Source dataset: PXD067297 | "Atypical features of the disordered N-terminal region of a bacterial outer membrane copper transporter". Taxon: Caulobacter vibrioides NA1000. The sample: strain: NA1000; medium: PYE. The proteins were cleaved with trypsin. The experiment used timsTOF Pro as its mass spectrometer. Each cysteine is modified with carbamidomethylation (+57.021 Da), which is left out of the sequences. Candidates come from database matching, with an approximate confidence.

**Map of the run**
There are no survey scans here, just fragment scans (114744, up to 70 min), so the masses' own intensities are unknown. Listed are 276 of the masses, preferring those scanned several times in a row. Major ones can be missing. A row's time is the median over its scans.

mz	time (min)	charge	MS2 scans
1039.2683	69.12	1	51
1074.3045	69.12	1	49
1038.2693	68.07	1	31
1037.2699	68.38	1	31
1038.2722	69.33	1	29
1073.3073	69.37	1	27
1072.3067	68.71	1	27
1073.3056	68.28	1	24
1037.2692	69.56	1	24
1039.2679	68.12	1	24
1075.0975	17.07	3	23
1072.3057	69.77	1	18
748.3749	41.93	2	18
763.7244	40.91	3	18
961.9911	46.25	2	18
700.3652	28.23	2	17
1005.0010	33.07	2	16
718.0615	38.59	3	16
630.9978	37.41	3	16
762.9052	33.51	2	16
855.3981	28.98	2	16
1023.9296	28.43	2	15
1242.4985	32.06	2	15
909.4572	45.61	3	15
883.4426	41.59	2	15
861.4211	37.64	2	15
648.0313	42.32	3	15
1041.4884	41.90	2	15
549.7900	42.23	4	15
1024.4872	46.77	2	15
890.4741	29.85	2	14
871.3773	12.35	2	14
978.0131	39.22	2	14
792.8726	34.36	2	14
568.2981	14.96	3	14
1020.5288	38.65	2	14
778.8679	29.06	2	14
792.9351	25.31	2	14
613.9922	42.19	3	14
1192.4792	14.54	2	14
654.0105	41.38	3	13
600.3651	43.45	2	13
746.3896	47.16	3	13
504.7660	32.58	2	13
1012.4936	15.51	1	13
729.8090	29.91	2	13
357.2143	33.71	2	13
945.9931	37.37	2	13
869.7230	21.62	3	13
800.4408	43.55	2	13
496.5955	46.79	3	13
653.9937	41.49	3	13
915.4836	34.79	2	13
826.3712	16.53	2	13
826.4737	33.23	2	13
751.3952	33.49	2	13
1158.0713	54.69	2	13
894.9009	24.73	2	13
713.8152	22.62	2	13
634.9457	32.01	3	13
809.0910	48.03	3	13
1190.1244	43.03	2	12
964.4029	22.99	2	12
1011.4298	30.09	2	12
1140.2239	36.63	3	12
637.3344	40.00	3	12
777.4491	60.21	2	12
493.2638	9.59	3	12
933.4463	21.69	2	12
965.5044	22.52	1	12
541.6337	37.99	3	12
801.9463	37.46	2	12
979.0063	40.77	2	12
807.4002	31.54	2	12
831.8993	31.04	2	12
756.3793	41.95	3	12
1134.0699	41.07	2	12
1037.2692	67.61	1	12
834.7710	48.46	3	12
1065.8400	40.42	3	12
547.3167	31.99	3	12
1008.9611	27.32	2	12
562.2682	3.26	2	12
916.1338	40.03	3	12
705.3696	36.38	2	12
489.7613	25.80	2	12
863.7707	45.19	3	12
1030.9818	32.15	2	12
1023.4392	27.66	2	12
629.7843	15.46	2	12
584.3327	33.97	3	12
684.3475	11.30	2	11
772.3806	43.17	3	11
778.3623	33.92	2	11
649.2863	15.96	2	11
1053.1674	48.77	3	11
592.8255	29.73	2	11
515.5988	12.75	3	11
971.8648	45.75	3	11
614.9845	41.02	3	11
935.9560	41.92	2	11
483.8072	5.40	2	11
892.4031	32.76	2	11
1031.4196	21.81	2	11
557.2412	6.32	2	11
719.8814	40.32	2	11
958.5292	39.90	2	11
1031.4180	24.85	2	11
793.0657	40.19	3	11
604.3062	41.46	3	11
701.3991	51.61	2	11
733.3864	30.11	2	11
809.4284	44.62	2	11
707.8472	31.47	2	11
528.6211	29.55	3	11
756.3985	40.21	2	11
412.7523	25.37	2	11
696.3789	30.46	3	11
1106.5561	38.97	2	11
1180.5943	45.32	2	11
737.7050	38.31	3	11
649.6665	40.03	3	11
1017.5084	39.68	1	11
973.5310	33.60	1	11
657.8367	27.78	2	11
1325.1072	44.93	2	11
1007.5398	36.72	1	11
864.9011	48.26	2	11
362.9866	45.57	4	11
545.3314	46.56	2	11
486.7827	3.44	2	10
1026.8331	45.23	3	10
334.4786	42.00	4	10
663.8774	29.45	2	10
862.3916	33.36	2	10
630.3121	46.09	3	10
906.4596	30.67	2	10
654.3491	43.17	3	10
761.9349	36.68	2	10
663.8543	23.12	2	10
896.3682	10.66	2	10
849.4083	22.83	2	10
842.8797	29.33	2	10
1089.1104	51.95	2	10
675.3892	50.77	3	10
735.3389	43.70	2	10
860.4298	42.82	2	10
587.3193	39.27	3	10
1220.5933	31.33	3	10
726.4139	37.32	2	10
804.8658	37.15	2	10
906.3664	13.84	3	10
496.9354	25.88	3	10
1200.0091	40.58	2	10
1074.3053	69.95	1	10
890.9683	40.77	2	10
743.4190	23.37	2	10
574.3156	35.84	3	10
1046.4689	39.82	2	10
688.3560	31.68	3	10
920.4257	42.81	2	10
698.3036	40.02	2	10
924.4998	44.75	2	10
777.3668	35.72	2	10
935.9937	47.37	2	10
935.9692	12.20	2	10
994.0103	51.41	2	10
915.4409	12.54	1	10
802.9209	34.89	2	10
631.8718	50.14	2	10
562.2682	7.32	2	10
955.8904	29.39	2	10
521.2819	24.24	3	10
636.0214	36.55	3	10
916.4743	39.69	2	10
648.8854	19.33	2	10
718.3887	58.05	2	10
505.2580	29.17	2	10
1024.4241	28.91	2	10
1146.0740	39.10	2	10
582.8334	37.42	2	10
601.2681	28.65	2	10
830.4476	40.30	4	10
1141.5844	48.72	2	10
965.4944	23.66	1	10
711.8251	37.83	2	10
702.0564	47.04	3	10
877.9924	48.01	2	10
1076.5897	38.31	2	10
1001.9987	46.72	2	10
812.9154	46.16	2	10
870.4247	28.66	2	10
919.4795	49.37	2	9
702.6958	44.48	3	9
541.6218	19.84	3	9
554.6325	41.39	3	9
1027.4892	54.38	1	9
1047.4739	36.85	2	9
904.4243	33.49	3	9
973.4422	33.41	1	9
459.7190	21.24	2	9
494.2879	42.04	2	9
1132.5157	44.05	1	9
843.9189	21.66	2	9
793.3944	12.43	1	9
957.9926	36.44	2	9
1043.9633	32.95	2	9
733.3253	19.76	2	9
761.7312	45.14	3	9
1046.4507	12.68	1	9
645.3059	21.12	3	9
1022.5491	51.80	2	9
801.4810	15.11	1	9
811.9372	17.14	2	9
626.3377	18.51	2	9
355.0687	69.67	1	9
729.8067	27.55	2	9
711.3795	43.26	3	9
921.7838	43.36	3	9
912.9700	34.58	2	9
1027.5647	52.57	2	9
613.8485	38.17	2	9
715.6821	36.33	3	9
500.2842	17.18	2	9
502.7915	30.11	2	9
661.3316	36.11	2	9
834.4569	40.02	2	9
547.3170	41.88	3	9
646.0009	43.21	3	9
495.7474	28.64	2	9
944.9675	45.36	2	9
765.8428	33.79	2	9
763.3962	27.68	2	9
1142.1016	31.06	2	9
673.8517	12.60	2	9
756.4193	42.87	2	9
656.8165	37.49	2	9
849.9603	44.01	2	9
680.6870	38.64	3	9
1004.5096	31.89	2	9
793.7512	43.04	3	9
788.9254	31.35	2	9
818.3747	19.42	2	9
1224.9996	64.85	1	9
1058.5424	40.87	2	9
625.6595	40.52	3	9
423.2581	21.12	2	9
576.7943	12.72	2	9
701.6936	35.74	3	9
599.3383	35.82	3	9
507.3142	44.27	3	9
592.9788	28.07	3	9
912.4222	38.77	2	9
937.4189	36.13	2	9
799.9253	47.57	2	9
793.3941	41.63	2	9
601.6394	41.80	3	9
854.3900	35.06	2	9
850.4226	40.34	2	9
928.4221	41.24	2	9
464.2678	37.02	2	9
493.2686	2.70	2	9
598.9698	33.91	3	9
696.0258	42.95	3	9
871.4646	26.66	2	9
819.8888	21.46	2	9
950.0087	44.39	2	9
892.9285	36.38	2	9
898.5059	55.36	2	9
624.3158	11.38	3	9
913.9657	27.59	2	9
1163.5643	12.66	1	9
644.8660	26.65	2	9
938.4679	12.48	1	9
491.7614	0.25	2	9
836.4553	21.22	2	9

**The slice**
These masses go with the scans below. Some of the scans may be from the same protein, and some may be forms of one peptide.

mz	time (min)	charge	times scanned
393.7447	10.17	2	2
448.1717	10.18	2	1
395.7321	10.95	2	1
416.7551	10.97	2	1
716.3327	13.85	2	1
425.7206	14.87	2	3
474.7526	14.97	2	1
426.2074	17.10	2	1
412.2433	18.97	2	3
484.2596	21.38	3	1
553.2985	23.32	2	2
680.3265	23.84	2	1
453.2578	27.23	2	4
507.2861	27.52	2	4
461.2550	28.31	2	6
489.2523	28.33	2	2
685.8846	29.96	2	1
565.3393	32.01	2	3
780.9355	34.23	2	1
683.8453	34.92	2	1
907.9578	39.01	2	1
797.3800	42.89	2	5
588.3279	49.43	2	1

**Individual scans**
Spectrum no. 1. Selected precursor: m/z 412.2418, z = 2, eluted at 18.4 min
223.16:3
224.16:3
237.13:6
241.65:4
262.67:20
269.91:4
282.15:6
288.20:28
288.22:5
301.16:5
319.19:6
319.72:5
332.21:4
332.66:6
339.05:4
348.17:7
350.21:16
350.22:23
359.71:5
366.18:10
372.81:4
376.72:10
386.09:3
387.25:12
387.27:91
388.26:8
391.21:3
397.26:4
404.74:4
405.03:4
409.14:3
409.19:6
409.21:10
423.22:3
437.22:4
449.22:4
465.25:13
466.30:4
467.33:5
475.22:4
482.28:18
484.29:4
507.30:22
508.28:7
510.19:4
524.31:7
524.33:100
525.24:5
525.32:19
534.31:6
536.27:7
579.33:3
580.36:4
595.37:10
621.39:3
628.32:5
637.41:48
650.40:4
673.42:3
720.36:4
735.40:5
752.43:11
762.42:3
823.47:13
Shortlist:
1) ADLHVIR [0.99]
Peak assignments:
y4 524.33
y3 387.27
y5 637.41
y2 288.20
LHV internal 350.22
y4-NH3 507.30
y4++ 262.67
DLHV internal 465.25
parent 823.47
y6 752.43
DLH internal 366.18
y6++ 376.72
b5 536.27
y6-NH3 735.40
b4 437.22

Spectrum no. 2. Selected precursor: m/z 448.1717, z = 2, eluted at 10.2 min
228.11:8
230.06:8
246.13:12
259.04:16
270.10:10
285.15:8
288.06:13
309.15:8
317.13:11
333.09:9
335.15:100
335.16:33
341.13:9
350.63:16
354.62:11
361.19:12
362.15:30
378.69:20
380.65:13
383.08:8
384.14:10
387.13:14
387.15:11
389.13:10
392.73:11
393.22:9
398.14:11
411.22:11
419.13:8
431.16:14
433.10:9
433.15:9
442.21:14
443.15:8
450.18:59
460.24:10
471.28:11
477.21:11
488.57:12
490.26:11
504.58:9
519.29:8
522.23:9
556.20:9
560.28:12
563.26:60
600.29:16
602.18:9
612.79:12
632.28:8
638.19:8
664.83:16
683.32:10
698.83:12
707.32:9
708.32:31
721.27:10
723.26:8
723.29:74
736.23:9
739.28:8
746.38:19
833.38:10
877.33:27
Shortlist:
1) GDCIDCR [0.95]
Peak assignments:
y2 335.15
y5 723.29
y4 563.26
y3 450.18
y5++ 362.15
y3-NH3 433.15
b3 333.09

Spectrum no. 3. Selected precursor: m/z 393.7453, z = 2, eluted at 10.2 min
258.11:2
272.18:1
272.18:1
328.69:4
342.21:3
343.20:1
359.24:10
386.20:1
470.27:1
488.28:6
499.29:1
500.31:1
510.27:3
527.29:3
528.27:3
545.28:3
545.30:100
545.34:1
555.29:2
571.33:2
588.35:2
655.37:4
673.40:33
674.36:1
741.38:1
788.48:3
Shortlist:
1) IKGEALR [0.99]
Peak assignments:
y5 545.30
y6 673.40
y3 359.24
y4 488.28
y6-NH3++ 328.69
y5-NH3 528.27
y3-NH3 342.21
y5-H2O 527.29
GEA internal 258.11
b5 499.29
y4-H2O 470.27

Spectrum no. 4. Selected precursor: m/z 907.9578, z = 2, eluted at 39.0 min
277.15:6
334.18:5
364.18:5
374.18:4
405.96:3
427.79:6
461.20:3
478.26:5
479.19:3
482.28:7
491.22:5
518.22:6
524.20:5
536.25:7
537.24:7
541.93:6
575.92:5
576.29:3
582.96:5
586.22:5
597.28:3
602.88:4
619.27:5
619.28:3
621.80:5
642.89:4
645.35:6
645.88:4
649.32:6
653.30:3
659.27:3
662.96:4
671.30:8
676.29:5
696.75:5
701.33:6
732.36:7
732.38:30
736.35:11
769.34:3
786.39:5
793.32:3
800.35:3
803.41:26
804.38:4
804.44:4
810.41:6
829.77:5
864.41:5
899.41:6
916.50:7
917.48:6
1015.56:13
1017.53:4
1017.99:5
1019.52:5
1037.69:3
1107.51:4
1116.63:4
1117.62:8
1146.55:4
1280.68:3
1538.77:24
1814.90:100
Shortlist:
1) YLGSDYTVLASYGHIR [0.99]
Peak assignments:
parent 1814.90
y6 732.38
y7 803.41
y14 1538.77
y9 1015.56
y4 482.28
y8 916.50
y13-H2O++ 732.36
b8 899.41
b2 277.15
b5-H2O 518.22
y5 645.35
b3 334.18
y7-NH3 786.39
YTV internal 364.18
y10 1116.63
b7 800.35

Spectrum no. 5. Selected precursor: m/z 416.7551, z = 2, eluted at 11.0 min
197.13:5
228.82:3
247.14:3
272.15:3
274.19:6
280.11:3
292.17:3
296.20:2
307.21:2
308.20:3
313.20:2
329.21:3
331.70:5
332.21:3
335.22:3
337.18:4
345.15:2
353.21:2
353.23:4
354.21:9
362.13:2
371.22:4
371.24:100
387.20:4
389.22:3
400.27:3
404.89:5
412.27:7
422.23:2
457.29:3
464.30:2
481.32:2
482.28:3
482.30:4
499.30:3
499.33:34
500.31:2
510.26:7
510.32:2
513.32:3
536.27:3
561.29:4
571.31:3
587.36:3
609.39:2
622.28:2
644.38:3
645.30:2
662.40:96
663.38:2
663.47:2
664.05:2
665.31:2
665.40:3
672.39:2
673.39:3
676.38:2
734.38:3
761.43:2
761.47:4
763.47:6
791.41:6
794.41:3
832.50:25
Shortlist:
1) AVYKPVR [0.99]
Peak assignments:
y3 371.24
y5 662.40
y4 499.33
parent 832.50
y3-NH3 354.21
y2 274.19
PV internal 197.13
y5++ 331.70
y3-H2O 353.23
y6 761.47
YKP internal 389.22
Likely co-fragmented peptide: KVDIDYTHKK (3+), giving y3 412.27, y4 513.32, b5 571.31, y5 676.38, y6 791.41

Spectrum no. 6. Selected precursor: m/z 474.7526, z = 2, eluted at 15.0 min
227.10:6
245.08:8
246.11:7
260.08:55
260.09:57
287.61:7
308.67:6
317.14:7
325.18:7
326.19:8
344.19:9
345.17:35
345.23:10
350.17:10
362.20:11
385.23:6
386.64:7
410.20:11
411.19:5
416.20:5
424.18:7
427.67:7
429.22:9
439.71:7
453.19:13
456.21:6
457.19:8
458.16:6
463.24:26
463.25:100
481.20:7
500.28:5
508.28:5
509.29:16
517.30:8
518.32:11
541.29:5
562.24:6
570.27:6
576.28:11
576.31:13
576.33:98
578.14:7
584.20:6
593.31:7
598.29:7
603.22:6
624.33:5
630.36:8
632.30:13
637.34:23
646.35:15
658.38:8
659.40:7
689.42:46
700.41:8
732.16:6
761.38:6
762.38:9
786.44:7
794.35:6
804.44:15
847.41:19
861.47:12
Shortlist:
1) SGDIITQSK [0.99]
Peak assignments:
y4 463.25
y5 576.33
b3 260.09
y6 689.42
y3-NH3 345.17
y7 804.44
y8 861.47
y3 362.20
y3-H2O 344.19
y7-H2O 786.44

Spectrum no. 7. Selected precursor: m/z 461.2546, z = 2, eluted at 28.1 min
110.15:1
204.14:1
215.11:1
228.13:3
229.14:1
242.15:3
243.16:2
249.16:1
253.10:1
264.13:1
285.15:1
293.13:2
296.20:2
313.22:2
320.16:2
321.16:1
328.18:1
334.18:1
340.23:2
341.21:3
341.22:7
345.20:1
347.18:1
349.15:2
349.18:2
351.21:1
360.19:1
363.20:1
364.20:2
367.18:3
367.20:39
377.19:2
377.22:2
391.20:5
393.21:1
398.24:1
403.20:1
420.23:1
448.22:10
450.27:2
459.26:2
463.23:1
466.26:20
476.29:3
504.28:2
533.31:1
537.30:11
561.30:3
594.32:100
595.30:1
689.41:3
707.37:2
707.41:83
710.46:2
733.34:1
Shortlist:
1) DVIGAVYGK [0.99]
Peak assignments:
y6 594.32
y7 707.41
y3 367.20
y4 466.26
y5 537.30
VIGA internal 341.22
GAVY internal 391.20
IGA internal 242.15
y3-H2O 349.18
y2 204.14
b2 215.11

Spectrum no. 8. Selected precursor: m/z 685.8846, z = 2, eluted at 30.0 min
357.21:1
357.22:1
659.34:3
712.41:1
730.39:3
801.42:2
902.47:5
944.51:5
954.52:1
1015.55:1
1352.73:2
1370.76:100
Shortlist:
1) LVVDRELEIER [0.90]
Peak assignments:
parent 1370.76
y7 944.51
b6 712.41
b8 954.52
Likely co-fragmented peptide: SGVILTAAGQEAVR (2+), giving y6 659.34, y7 730.39, y8 801.42, y9 902.47, y10 1015.55

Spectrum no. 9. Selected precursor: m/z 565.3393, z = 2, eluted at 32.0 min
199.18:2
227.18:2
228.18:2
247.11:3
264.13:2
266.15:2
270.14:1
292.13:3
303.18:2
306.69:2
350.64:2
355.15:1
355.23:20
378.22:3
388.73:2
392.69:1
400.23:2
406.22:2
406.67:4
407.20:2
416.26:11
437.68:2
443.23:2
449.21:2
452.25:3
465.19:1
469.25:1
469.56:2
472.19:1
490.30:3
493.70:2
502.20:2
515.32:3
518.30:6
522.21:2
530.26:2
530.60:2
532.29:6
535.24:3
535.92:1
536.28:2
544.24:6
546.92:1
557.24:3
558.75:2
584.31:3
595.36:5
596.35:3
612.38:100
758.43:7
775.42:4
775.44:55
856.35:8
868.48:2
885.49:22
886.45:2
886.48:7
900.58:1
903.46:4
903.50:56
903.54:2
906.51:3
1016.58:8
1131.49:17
Shortlist:
1) IIQYPVIQR [0.99]
Peak assignments:
y5 612.38
y7 903.50
y6 775.44
b3 355.23
y3 416.26
y8 1016.58
y6-NH3 758.43
y7-NH3 886.48
b4 518.30
y5-NH3 595.36
y4 515.32
QY internal 292.13
y7++ 452.25
a4 490.30
y2 303.18
QY-CO internal 264.13
b2 227.18
y5++ 306.69
a2 199.18

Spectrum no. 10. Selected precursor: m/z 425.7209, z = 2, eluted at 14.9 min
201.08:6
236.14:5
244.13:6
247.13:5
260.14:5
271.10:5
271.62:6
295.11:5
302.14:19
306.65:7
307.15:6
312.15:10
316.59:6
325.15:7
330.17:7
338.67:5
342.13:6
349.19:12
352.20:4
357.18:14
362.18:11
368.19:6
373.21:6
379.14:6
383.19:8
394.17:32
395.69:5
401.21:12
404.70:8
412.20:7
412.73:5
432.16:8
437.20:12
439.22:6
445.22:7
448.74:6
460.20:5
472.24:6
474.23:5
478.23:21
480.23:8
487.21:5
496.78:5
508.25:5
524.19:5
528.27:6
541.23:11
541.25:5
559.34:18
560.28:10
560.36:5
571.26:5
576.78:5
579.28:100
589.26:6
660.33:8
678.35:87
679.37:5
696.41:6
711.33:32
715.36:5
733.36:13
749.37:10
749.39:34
Shortlist:
1) TAVTEAMK [0.99]
Peak assignments:
y5 579.28
y6 678.35
y7 749.39
y4 478.23
TEA internal 302.14
y3 349.19
VTE-H2O internal 312.15
y6-H2O 660.33
VTE internal 330.17
b4 373.21

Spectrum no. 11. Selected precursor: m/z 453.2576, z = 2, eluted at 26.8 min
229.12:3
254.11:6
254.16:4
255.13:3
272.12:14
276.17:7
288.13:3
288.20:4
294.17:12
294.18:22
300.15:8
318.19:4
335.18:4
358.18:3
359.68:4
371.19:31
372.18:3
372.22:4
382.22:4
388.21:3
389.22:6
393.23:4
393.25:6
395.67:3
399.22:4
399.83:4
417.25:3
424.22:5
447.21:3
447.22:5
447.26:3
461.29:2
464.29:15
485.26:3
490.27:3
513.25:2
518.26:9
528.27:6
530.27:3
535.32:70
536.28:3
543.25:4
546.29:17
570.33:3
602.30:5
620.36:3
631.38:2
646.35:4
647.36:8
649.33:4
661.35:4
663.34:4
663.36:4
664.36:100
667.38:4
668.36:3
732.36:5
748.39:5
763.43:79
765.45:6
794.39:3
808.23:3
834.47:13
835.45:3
Shortlist:
1) AAVEAAVFK [0.99]
Peak assignments:
y6 664.36
y7 763.43
y5 535.32
b4 371.19
y2 294.18
y4 464.29
EAA internal 272.12
y8 834.47
y2-H2O 276.17
AAVF internal 389.22
y3 393.25
b5-H2O 424.22
y6-H2O 646.35
y7++ 382.22
y4-NH3 447.26

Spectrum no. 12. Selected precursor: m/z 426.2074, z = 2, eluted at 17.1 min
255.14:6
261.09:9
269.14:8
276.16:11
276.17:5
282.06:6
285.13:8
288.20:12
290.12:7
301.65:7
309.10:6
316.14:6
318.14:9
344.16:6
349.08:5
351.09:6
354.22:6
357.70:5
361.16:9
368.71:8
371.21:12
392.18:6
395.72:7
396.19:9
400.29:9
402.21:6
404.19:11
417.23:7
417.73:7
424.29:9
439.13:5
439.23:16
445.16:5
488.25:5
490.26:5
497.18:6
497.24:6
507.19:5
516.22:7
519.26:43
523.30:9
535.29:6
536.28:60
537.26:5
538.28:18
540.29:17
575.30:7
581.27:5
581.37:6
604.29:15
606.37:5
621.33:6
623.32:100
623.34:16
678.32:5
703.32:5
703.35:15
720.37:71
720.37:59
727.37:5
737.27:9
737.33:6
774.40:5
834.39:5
Shortlist:
1) MPSPYTR [0.98]
Peak assignments:
y5 623.32
y6 720.37
y4 536.28
y4-NH3 519.26
y3 439.23
y6-NH3 703.35
b3 316.14
y2 276.17

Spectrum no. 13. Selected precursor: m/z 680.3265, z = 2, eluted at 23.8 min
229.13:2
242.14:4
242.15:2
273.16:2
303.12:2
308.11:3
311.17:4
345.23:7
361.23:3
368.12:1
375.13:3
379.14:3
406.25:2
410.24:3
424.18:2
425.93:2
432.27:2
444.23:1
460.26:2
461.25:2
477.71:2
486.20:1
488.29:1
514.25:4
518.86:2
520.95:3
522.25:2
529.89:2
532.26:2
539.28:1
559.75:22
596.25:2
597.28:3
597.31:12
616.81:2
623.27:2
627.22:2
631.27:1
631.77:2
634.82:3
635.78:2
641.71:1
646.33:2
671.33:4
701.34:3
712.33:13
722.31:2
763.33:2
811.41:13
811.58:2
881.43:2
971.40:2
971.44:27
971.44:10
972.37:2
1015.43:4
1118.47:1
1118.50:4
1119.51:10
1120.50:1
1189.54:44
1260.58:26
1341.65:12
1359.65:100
Shortlist:
1) VAAFCVDHDVAR [0.99]
Peak assignments:
parent 1359.65
y10 1189.54
y8 971.44
y11 1260.58
y9++ 559.75
y6 712.33
y7 811.41
y5 597.31
y3 345.23
b9 1015.43
y9 1118.50
parent-H2O++ 671.33
AFC internal 379.14
CVD internal 375.13
FC internal 308.11
y2-NH3 229.13
y8-NH3++ 477.71
b3 242.15
b7 763.33
DHD internal 368.12

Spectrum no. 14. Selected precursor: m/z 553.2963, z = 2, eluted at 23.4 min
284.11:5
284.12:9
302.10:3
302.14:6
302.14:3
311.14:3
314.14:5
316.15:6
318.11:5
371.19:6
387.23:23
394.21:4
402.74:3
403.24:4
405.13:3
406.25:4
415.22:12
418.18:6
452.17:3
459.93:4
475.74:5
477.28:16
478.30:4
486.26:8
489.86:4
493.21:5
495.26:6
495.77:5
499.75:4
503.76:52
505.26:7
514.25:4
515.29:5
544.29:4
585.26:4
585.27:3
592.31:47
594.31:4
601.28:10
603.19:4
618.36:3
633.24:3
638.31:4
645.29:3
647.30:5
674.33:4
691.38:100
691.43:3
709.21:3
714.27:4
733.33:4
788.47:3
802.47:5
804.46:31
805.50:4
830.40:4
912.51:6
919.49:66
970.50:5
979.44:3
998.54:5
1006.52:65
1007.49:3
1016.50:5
Shortlist:
1) VSDIVDAMKK [0.99]
Peak assignments:
y6 691.38
y8 919.49
y9 1006.52
y9++ 503.76
y5 592.31
y7 804.46
y4 477.28
b4 415.22
b3-H2O 284.12
y9-NH3++ 495.26
b3 302.14
DAM internal 318.11
y3 406.25
parent-H2O++ 544.29

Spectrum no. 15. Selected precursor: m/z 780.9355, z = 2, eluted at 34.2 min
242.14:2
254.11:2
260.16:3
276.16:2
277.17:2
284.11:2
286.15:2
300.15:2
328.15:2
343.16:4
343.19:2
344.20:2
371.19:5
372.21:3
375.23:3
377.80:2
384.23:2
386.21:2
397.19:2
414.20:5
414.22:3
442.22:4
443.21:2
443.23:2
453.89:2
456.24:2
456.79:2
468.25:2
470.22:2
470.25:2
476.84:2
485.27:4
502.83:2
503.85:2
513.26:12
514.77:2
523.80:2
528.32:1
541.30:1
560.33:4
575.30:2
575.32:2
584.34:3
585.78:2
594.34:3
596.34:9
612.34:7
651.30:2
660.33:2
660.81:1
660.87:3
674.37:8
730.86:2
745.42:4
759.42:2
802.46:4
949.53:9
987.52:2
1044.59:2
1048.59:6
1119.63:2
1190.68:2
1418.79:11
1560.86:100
Against scan 11, the neutral mass is about 655.36 Da heavier. The peaks in common include scan 11's b4. Shifted by that mass: scan 11's y2 to 949.53 (y8 here), y3 to 1048.59 (y9 here), y4 to 1119.63 (y10 here), y5 to 1190.68 (y11 here), y7 to 1418.79 (y13 here).
Shortlist:
1) AAVEAAVFKVEAVEK [0.99]
Peak assignments:
parent 1560.86
b6 513.26
y13 1418.79
y8 949.53
y6 674.37
b7 612.34
y9 1048.59
b4 371.19
y10++ 560.33
y7 802.46
b10-NH3++ 485.27
y14++ 745.42
a7 584.34
y3 375.23
AVE internal 300.15
y11 1190.68
y2 276.16
y5 575.30
y10 1119.63

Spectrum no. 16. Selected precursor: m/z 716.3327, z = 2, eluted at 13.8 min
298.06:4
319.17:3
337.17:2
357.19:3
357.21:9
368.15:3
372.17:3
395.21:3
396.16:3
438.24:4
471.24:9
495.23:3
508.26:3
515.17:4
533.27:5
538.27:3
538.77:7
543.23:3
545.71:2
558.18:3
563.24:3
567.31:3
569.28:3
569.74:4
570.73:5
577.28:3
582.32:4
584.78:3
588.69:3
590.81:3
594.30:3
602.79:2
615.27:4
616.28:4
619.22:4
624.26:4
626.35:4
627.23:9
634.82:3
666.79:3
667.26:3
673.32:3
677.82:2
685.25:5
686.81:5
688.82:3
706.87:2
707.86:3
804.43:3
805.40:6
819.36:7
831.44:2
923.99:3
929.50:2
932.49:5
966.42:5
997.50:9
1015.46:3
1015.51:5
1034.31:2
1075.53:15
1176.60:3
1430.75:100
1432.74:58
Shortlist:
1) VTAGHFADNEASGR [0.90]
Peak assignments:
y8 819.36
y9 966.42
y12++ 616.28
y6-H2O 615.27
y10-H2O++ 543.23
y13++ 666.79
y3 319.17

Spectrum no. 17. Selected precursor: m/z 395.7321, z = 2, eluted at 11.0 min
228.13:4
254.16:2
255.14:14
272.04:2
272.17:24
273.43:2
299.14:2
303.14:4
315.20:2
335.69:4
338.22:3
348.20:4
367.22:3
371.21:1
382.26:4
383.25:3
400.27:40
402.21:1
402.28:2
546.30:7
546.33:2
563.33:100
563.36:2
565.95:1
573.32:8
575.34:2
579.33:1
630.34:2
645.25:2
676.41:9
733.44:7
Shortlist:
1) GGLYKPR [0.99]
Peak assignments:
y4 563.33
y3 400.27
y2 272.17
y2-NH3 255.14
y5 676.41
y6 733.44
y4-NH3 546.30
y3-H2O 382.26
y6++ 367.22
y3-NH3 383.25
y2-H2O 254.16

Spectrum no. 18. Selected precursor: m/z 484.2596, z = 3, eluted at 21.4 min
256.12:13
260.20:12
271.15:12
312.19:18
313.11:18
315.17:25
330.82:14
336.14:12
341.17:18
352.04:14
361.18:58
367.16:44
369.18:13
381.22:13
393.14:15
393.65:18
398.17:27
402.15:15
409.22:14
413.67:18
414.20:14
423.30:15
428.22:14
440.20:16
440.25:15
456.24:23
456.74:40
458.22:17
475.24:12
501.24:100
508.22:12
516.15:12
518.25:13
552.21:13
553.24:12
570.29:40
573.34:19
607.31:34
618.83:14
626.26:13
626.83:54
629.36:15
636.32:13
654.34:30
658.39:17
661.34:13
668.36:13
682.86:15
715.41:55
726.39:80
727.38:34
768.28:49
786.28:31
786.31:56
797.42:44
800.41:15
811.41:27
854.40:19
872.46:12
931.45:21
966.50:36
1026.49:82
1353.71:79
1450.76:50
Shortlist:
1) PTLIDNAPKPDNR [0.99]
Peak assignments:
y4 501.24
y9 1026.49
y6 726.39
y12 1353.71
y11++ 626.83
parent 1450.76
y7 797.42
y10++ 570.29
b6 654.34
y5++ 315.17
y8++ 456.24
b3 312.19
y12-H2O++ 668.36

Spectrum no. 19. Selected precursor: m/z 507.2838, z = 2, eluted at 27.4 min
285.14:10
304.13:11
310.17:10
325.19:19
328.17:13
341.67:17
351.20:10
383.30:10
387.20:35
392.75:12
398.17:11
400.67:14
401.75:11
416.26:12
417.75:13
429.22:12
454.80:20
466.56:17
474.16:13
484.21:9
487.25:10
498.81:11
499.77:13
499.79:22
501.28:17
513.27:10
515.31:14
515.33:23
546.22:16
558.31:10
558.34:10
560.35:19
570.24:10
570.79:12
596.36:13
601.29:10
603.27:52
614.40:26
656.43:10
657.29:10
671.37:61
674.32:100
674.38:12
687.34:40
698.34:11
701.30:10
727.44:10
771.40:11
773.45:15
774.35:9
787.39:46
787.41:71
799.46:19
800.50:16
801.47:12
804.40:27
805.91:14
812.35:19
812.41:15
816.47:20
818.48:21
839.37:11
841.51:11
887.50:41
Shortlist:
1) LILATDPDR [0.95]
Peak assignments:
y6 674.32
y5 603.27
y7 787.39
y3 387.20
y6-NH3 657.29
y4-H2O 484.21

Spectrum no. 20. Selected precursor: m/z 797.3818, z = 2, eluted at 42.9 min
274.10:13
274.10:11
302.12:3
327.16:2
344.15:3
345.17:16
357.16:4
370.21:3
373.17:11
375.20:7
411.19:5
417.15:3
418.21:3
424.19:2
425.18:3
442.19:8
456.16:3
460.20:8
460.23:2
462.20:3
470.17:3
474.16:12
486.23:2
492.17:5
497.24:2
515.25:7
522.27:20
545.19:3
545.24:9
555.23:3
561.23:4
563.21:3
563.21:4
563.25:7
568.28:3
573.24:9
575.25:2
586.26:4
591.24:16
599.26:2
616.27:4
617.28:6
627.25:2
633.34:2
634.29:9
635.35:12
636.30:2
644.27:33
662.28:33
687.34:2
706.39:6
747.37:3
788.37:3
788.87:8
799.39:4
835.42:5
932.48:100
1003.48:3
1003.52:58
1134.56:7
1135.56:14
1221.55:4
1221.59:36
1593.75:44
Shortlist:
1) TDGVSMAPEAIFEAR [0.99]
Peak assignments:
y8 932.48
y9 1003.52
parent 1593.75
y11 1221.59
b7 662.28
b7-H2O 644.27
y4 522.27
a4 345.17
b6 591.24
y5 635.35
b3 274.10
b4 373.17
b6-H2O 573.24
a7 634.29
parent-NH3++ 788.87
b5 460.20
b5-H2O 442.19
y10 1134.56
a6 563.25
y3 375.20
y6 706.39
y7 835.42
parent-H2O++ 788.37
PEAIFE internal 687.34

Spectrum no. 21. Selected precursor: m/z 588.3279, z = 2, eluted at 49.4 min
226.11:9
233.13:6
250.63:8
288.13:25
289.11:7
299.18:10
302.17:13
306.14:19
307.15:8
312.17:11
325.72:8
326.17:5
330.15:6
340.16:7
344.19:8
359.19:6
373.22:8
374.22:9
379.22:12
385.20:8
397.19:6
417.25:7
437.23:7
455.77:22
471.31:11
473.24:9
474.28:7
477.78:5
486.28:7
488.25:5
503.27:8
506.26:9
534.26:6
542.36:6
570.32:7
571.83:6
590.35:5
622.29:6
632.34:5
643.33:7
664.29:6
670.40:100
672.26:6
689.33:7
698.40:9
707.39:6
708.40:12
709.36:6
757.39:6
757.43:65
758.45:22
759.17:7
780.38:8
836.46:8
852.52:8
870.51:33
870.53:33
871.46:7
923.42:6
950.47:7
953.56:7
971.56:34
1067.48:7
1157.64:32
Shortlist:
1) GFTLSPVLWR [0.98]
Peak assignments:
y5 670.40
y6 757.43
y8 971.56
y7 870.53
b3-H2O 288.13
b3 306.14
TLS internal 302.17
y6++ 379.22
b5 506.26
y7-H2O 852.52
y3 474.28
y8++ 486.28
y8-H2O 953.56
b5-H2O 488.25

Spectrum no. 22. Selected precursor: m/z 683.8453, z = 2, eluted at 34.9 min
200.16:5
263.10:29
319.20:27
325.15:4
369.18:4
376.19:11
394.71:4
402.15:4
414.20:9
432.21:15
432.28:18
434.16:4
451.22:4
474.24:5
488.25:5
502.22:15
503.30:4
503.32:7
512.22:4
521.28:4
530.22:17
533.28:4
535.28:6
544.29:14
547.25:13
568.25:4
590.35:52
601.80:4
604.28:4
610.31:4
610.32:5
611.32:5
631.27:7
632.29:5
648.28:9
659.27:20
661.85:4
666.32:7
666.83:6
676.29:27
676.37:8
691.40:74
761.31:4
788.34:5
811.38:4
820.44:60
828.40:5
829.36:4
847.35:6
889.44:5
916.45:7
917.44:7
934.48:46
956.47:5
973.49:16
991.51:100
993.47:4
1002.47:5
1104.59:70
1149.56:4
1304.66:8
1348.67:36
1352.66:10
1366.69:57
Shortlist:
1) FDLGNETSALTAK [0.99]
Peak assignments:
y10 991.51
y7 691.40
y11 1104.59
y8 820.44
parent 1366.69
y6 590.35
y9 934.48
b2 263.10
b6 676.29
y3 319.20
b6-NH3 659.27
y4 432.28
b5-NH3 530.22
y10-H2O 973.49
y11-NH3++ 544.29
b5 547.25
b3 376.19
LGNE internal 414.20
y5 503.32
y9-NH3 917.44
b8-NH3 847.35
b11 1149.56
y12-NH3++ 601.80
y12++ 610.31

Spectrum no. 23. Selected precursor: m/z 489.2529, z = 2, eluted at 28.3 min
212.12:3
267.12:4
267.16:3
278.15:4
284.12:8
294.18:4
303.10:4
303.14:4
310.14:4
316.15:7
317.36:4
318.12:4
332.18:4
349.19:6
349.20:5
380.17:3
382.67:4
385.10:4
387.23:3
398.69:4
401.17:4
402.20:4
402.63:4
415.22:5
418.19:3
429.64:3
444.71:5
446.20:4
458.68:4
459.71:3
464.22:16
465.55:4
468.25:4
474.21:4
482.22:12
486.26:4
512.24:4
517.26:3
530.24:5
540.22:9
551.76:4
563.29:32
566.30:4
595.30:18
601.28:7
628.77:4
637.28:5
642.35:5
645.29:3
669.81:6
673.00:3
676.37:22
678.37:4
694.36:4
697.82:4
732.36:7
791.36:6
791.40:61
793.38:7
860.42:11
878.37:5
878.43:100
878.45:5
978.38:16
Against scan 14, this peptide measures about 128.09 Da lighter. Recurring here: that scan's b4. Moved by the same mass: scan 14's y4 to 349.19 (y3 here), y5 to 464.22 (y4 here), y6 to 563.29 (y5 here), y7 to 676.37 (y6 here), y8 to 791.40 (y7 here).
Shortlist:
1) VSDIVDAMK [0.99]
Peak assignments:
y8 878.43
y7 791.40
y5 563.29
y6 676.37
y4 464.22
y8-H2O 860.42
b3-H2O 284.12
y3 349.19
b4 415.22
y4-H2O 446.20
a4 387.23

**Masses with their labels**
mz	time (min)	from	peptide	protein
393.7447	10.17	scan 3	IKGEALR	Stomatin/prohibitin-related protein (A0A0H3CA87)
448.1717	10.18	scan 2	GDCIDCR	fixG
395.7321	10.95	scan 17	GGLYKPR	fixG
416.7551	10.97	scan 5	AVYKPVR	fixG
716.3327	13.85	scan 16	VTAGHFADNEASGR	Acetyltransferase, GNAT family (A0A0H3C512)
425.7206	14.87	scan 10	TAVTEAMK	topA
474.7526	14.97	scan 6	SGDIITQSK	fixG
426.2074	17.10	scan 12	MPSPYTR	Acetyltransferase, GNAT family (A0A0H3C512)
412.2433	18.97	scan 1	ADLHVIR	fixG
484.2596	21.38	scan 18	PTLIDNAPKPDNR	fixG
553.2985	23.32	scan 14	VSDIVDAMKK	topA
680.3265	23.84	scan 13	VAAFCVDHDVAR	Acetyltransferase, GNAT family (A0A0H3C512)
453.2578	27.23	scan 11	AAVEAAVFK	topA
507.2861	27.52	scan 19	LILATDPDR	topA
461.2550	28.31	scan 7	DVIGAVYGK	topA
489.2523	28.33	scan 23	VSDIVDAMK	topA
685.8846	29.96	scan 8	LVVDRELEIER	topA
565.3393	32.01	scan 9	IIQYPVIQR	Stomatin/prohibitin-related protein (A0A0H3CA87)
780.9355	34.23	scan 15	AAVEAAVFKVEAVEK	topA
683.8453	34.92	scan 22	FDLGNETSALTAK	topA
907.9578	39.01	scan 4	YLGSDYTVLASYGHIR	topA
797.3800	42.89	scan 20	TDGVSMAPEAIFEAR	topA
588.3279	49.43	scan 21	GFTLSPVLWR	topA

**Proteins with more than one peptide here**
- Scans 1, 2, 5, 6, 17 and 18: 6 peptides of Polyferredoxin protein fixG (fixG, A0A0H3C861). These scans cover residues 2-14, 31-37, 281-287, 348-354, 381-387 and 477-485 of its 496 residues.
- Scans 3 and 9: 2 peptides of Stomatin/prohibitin-related protein (CCNA_02619, A0A0H3CA87). These scans cover residues 87-95 and 263-269 of its 301 residues.
- Scans 4, 7, 8, 10, 11, 14, 15, 19, 20, 21, 22 and 23: 12 peptides of DNA topoisomerase 1 (topA, A0A0H3CA12). These scans cover residues 18-33, 62-71, 75-83, 118-125, 149-158, 176-186, 221-248 and 305-328 of its 899 residues.
- Scans 12, 13 and 16: 3 peptides of Acetyltransferase, GNAT family (CCNA_00319, A0A0H3C512). These scans cover residues 28-39, 44-50 and 130-143 of its 177 residues.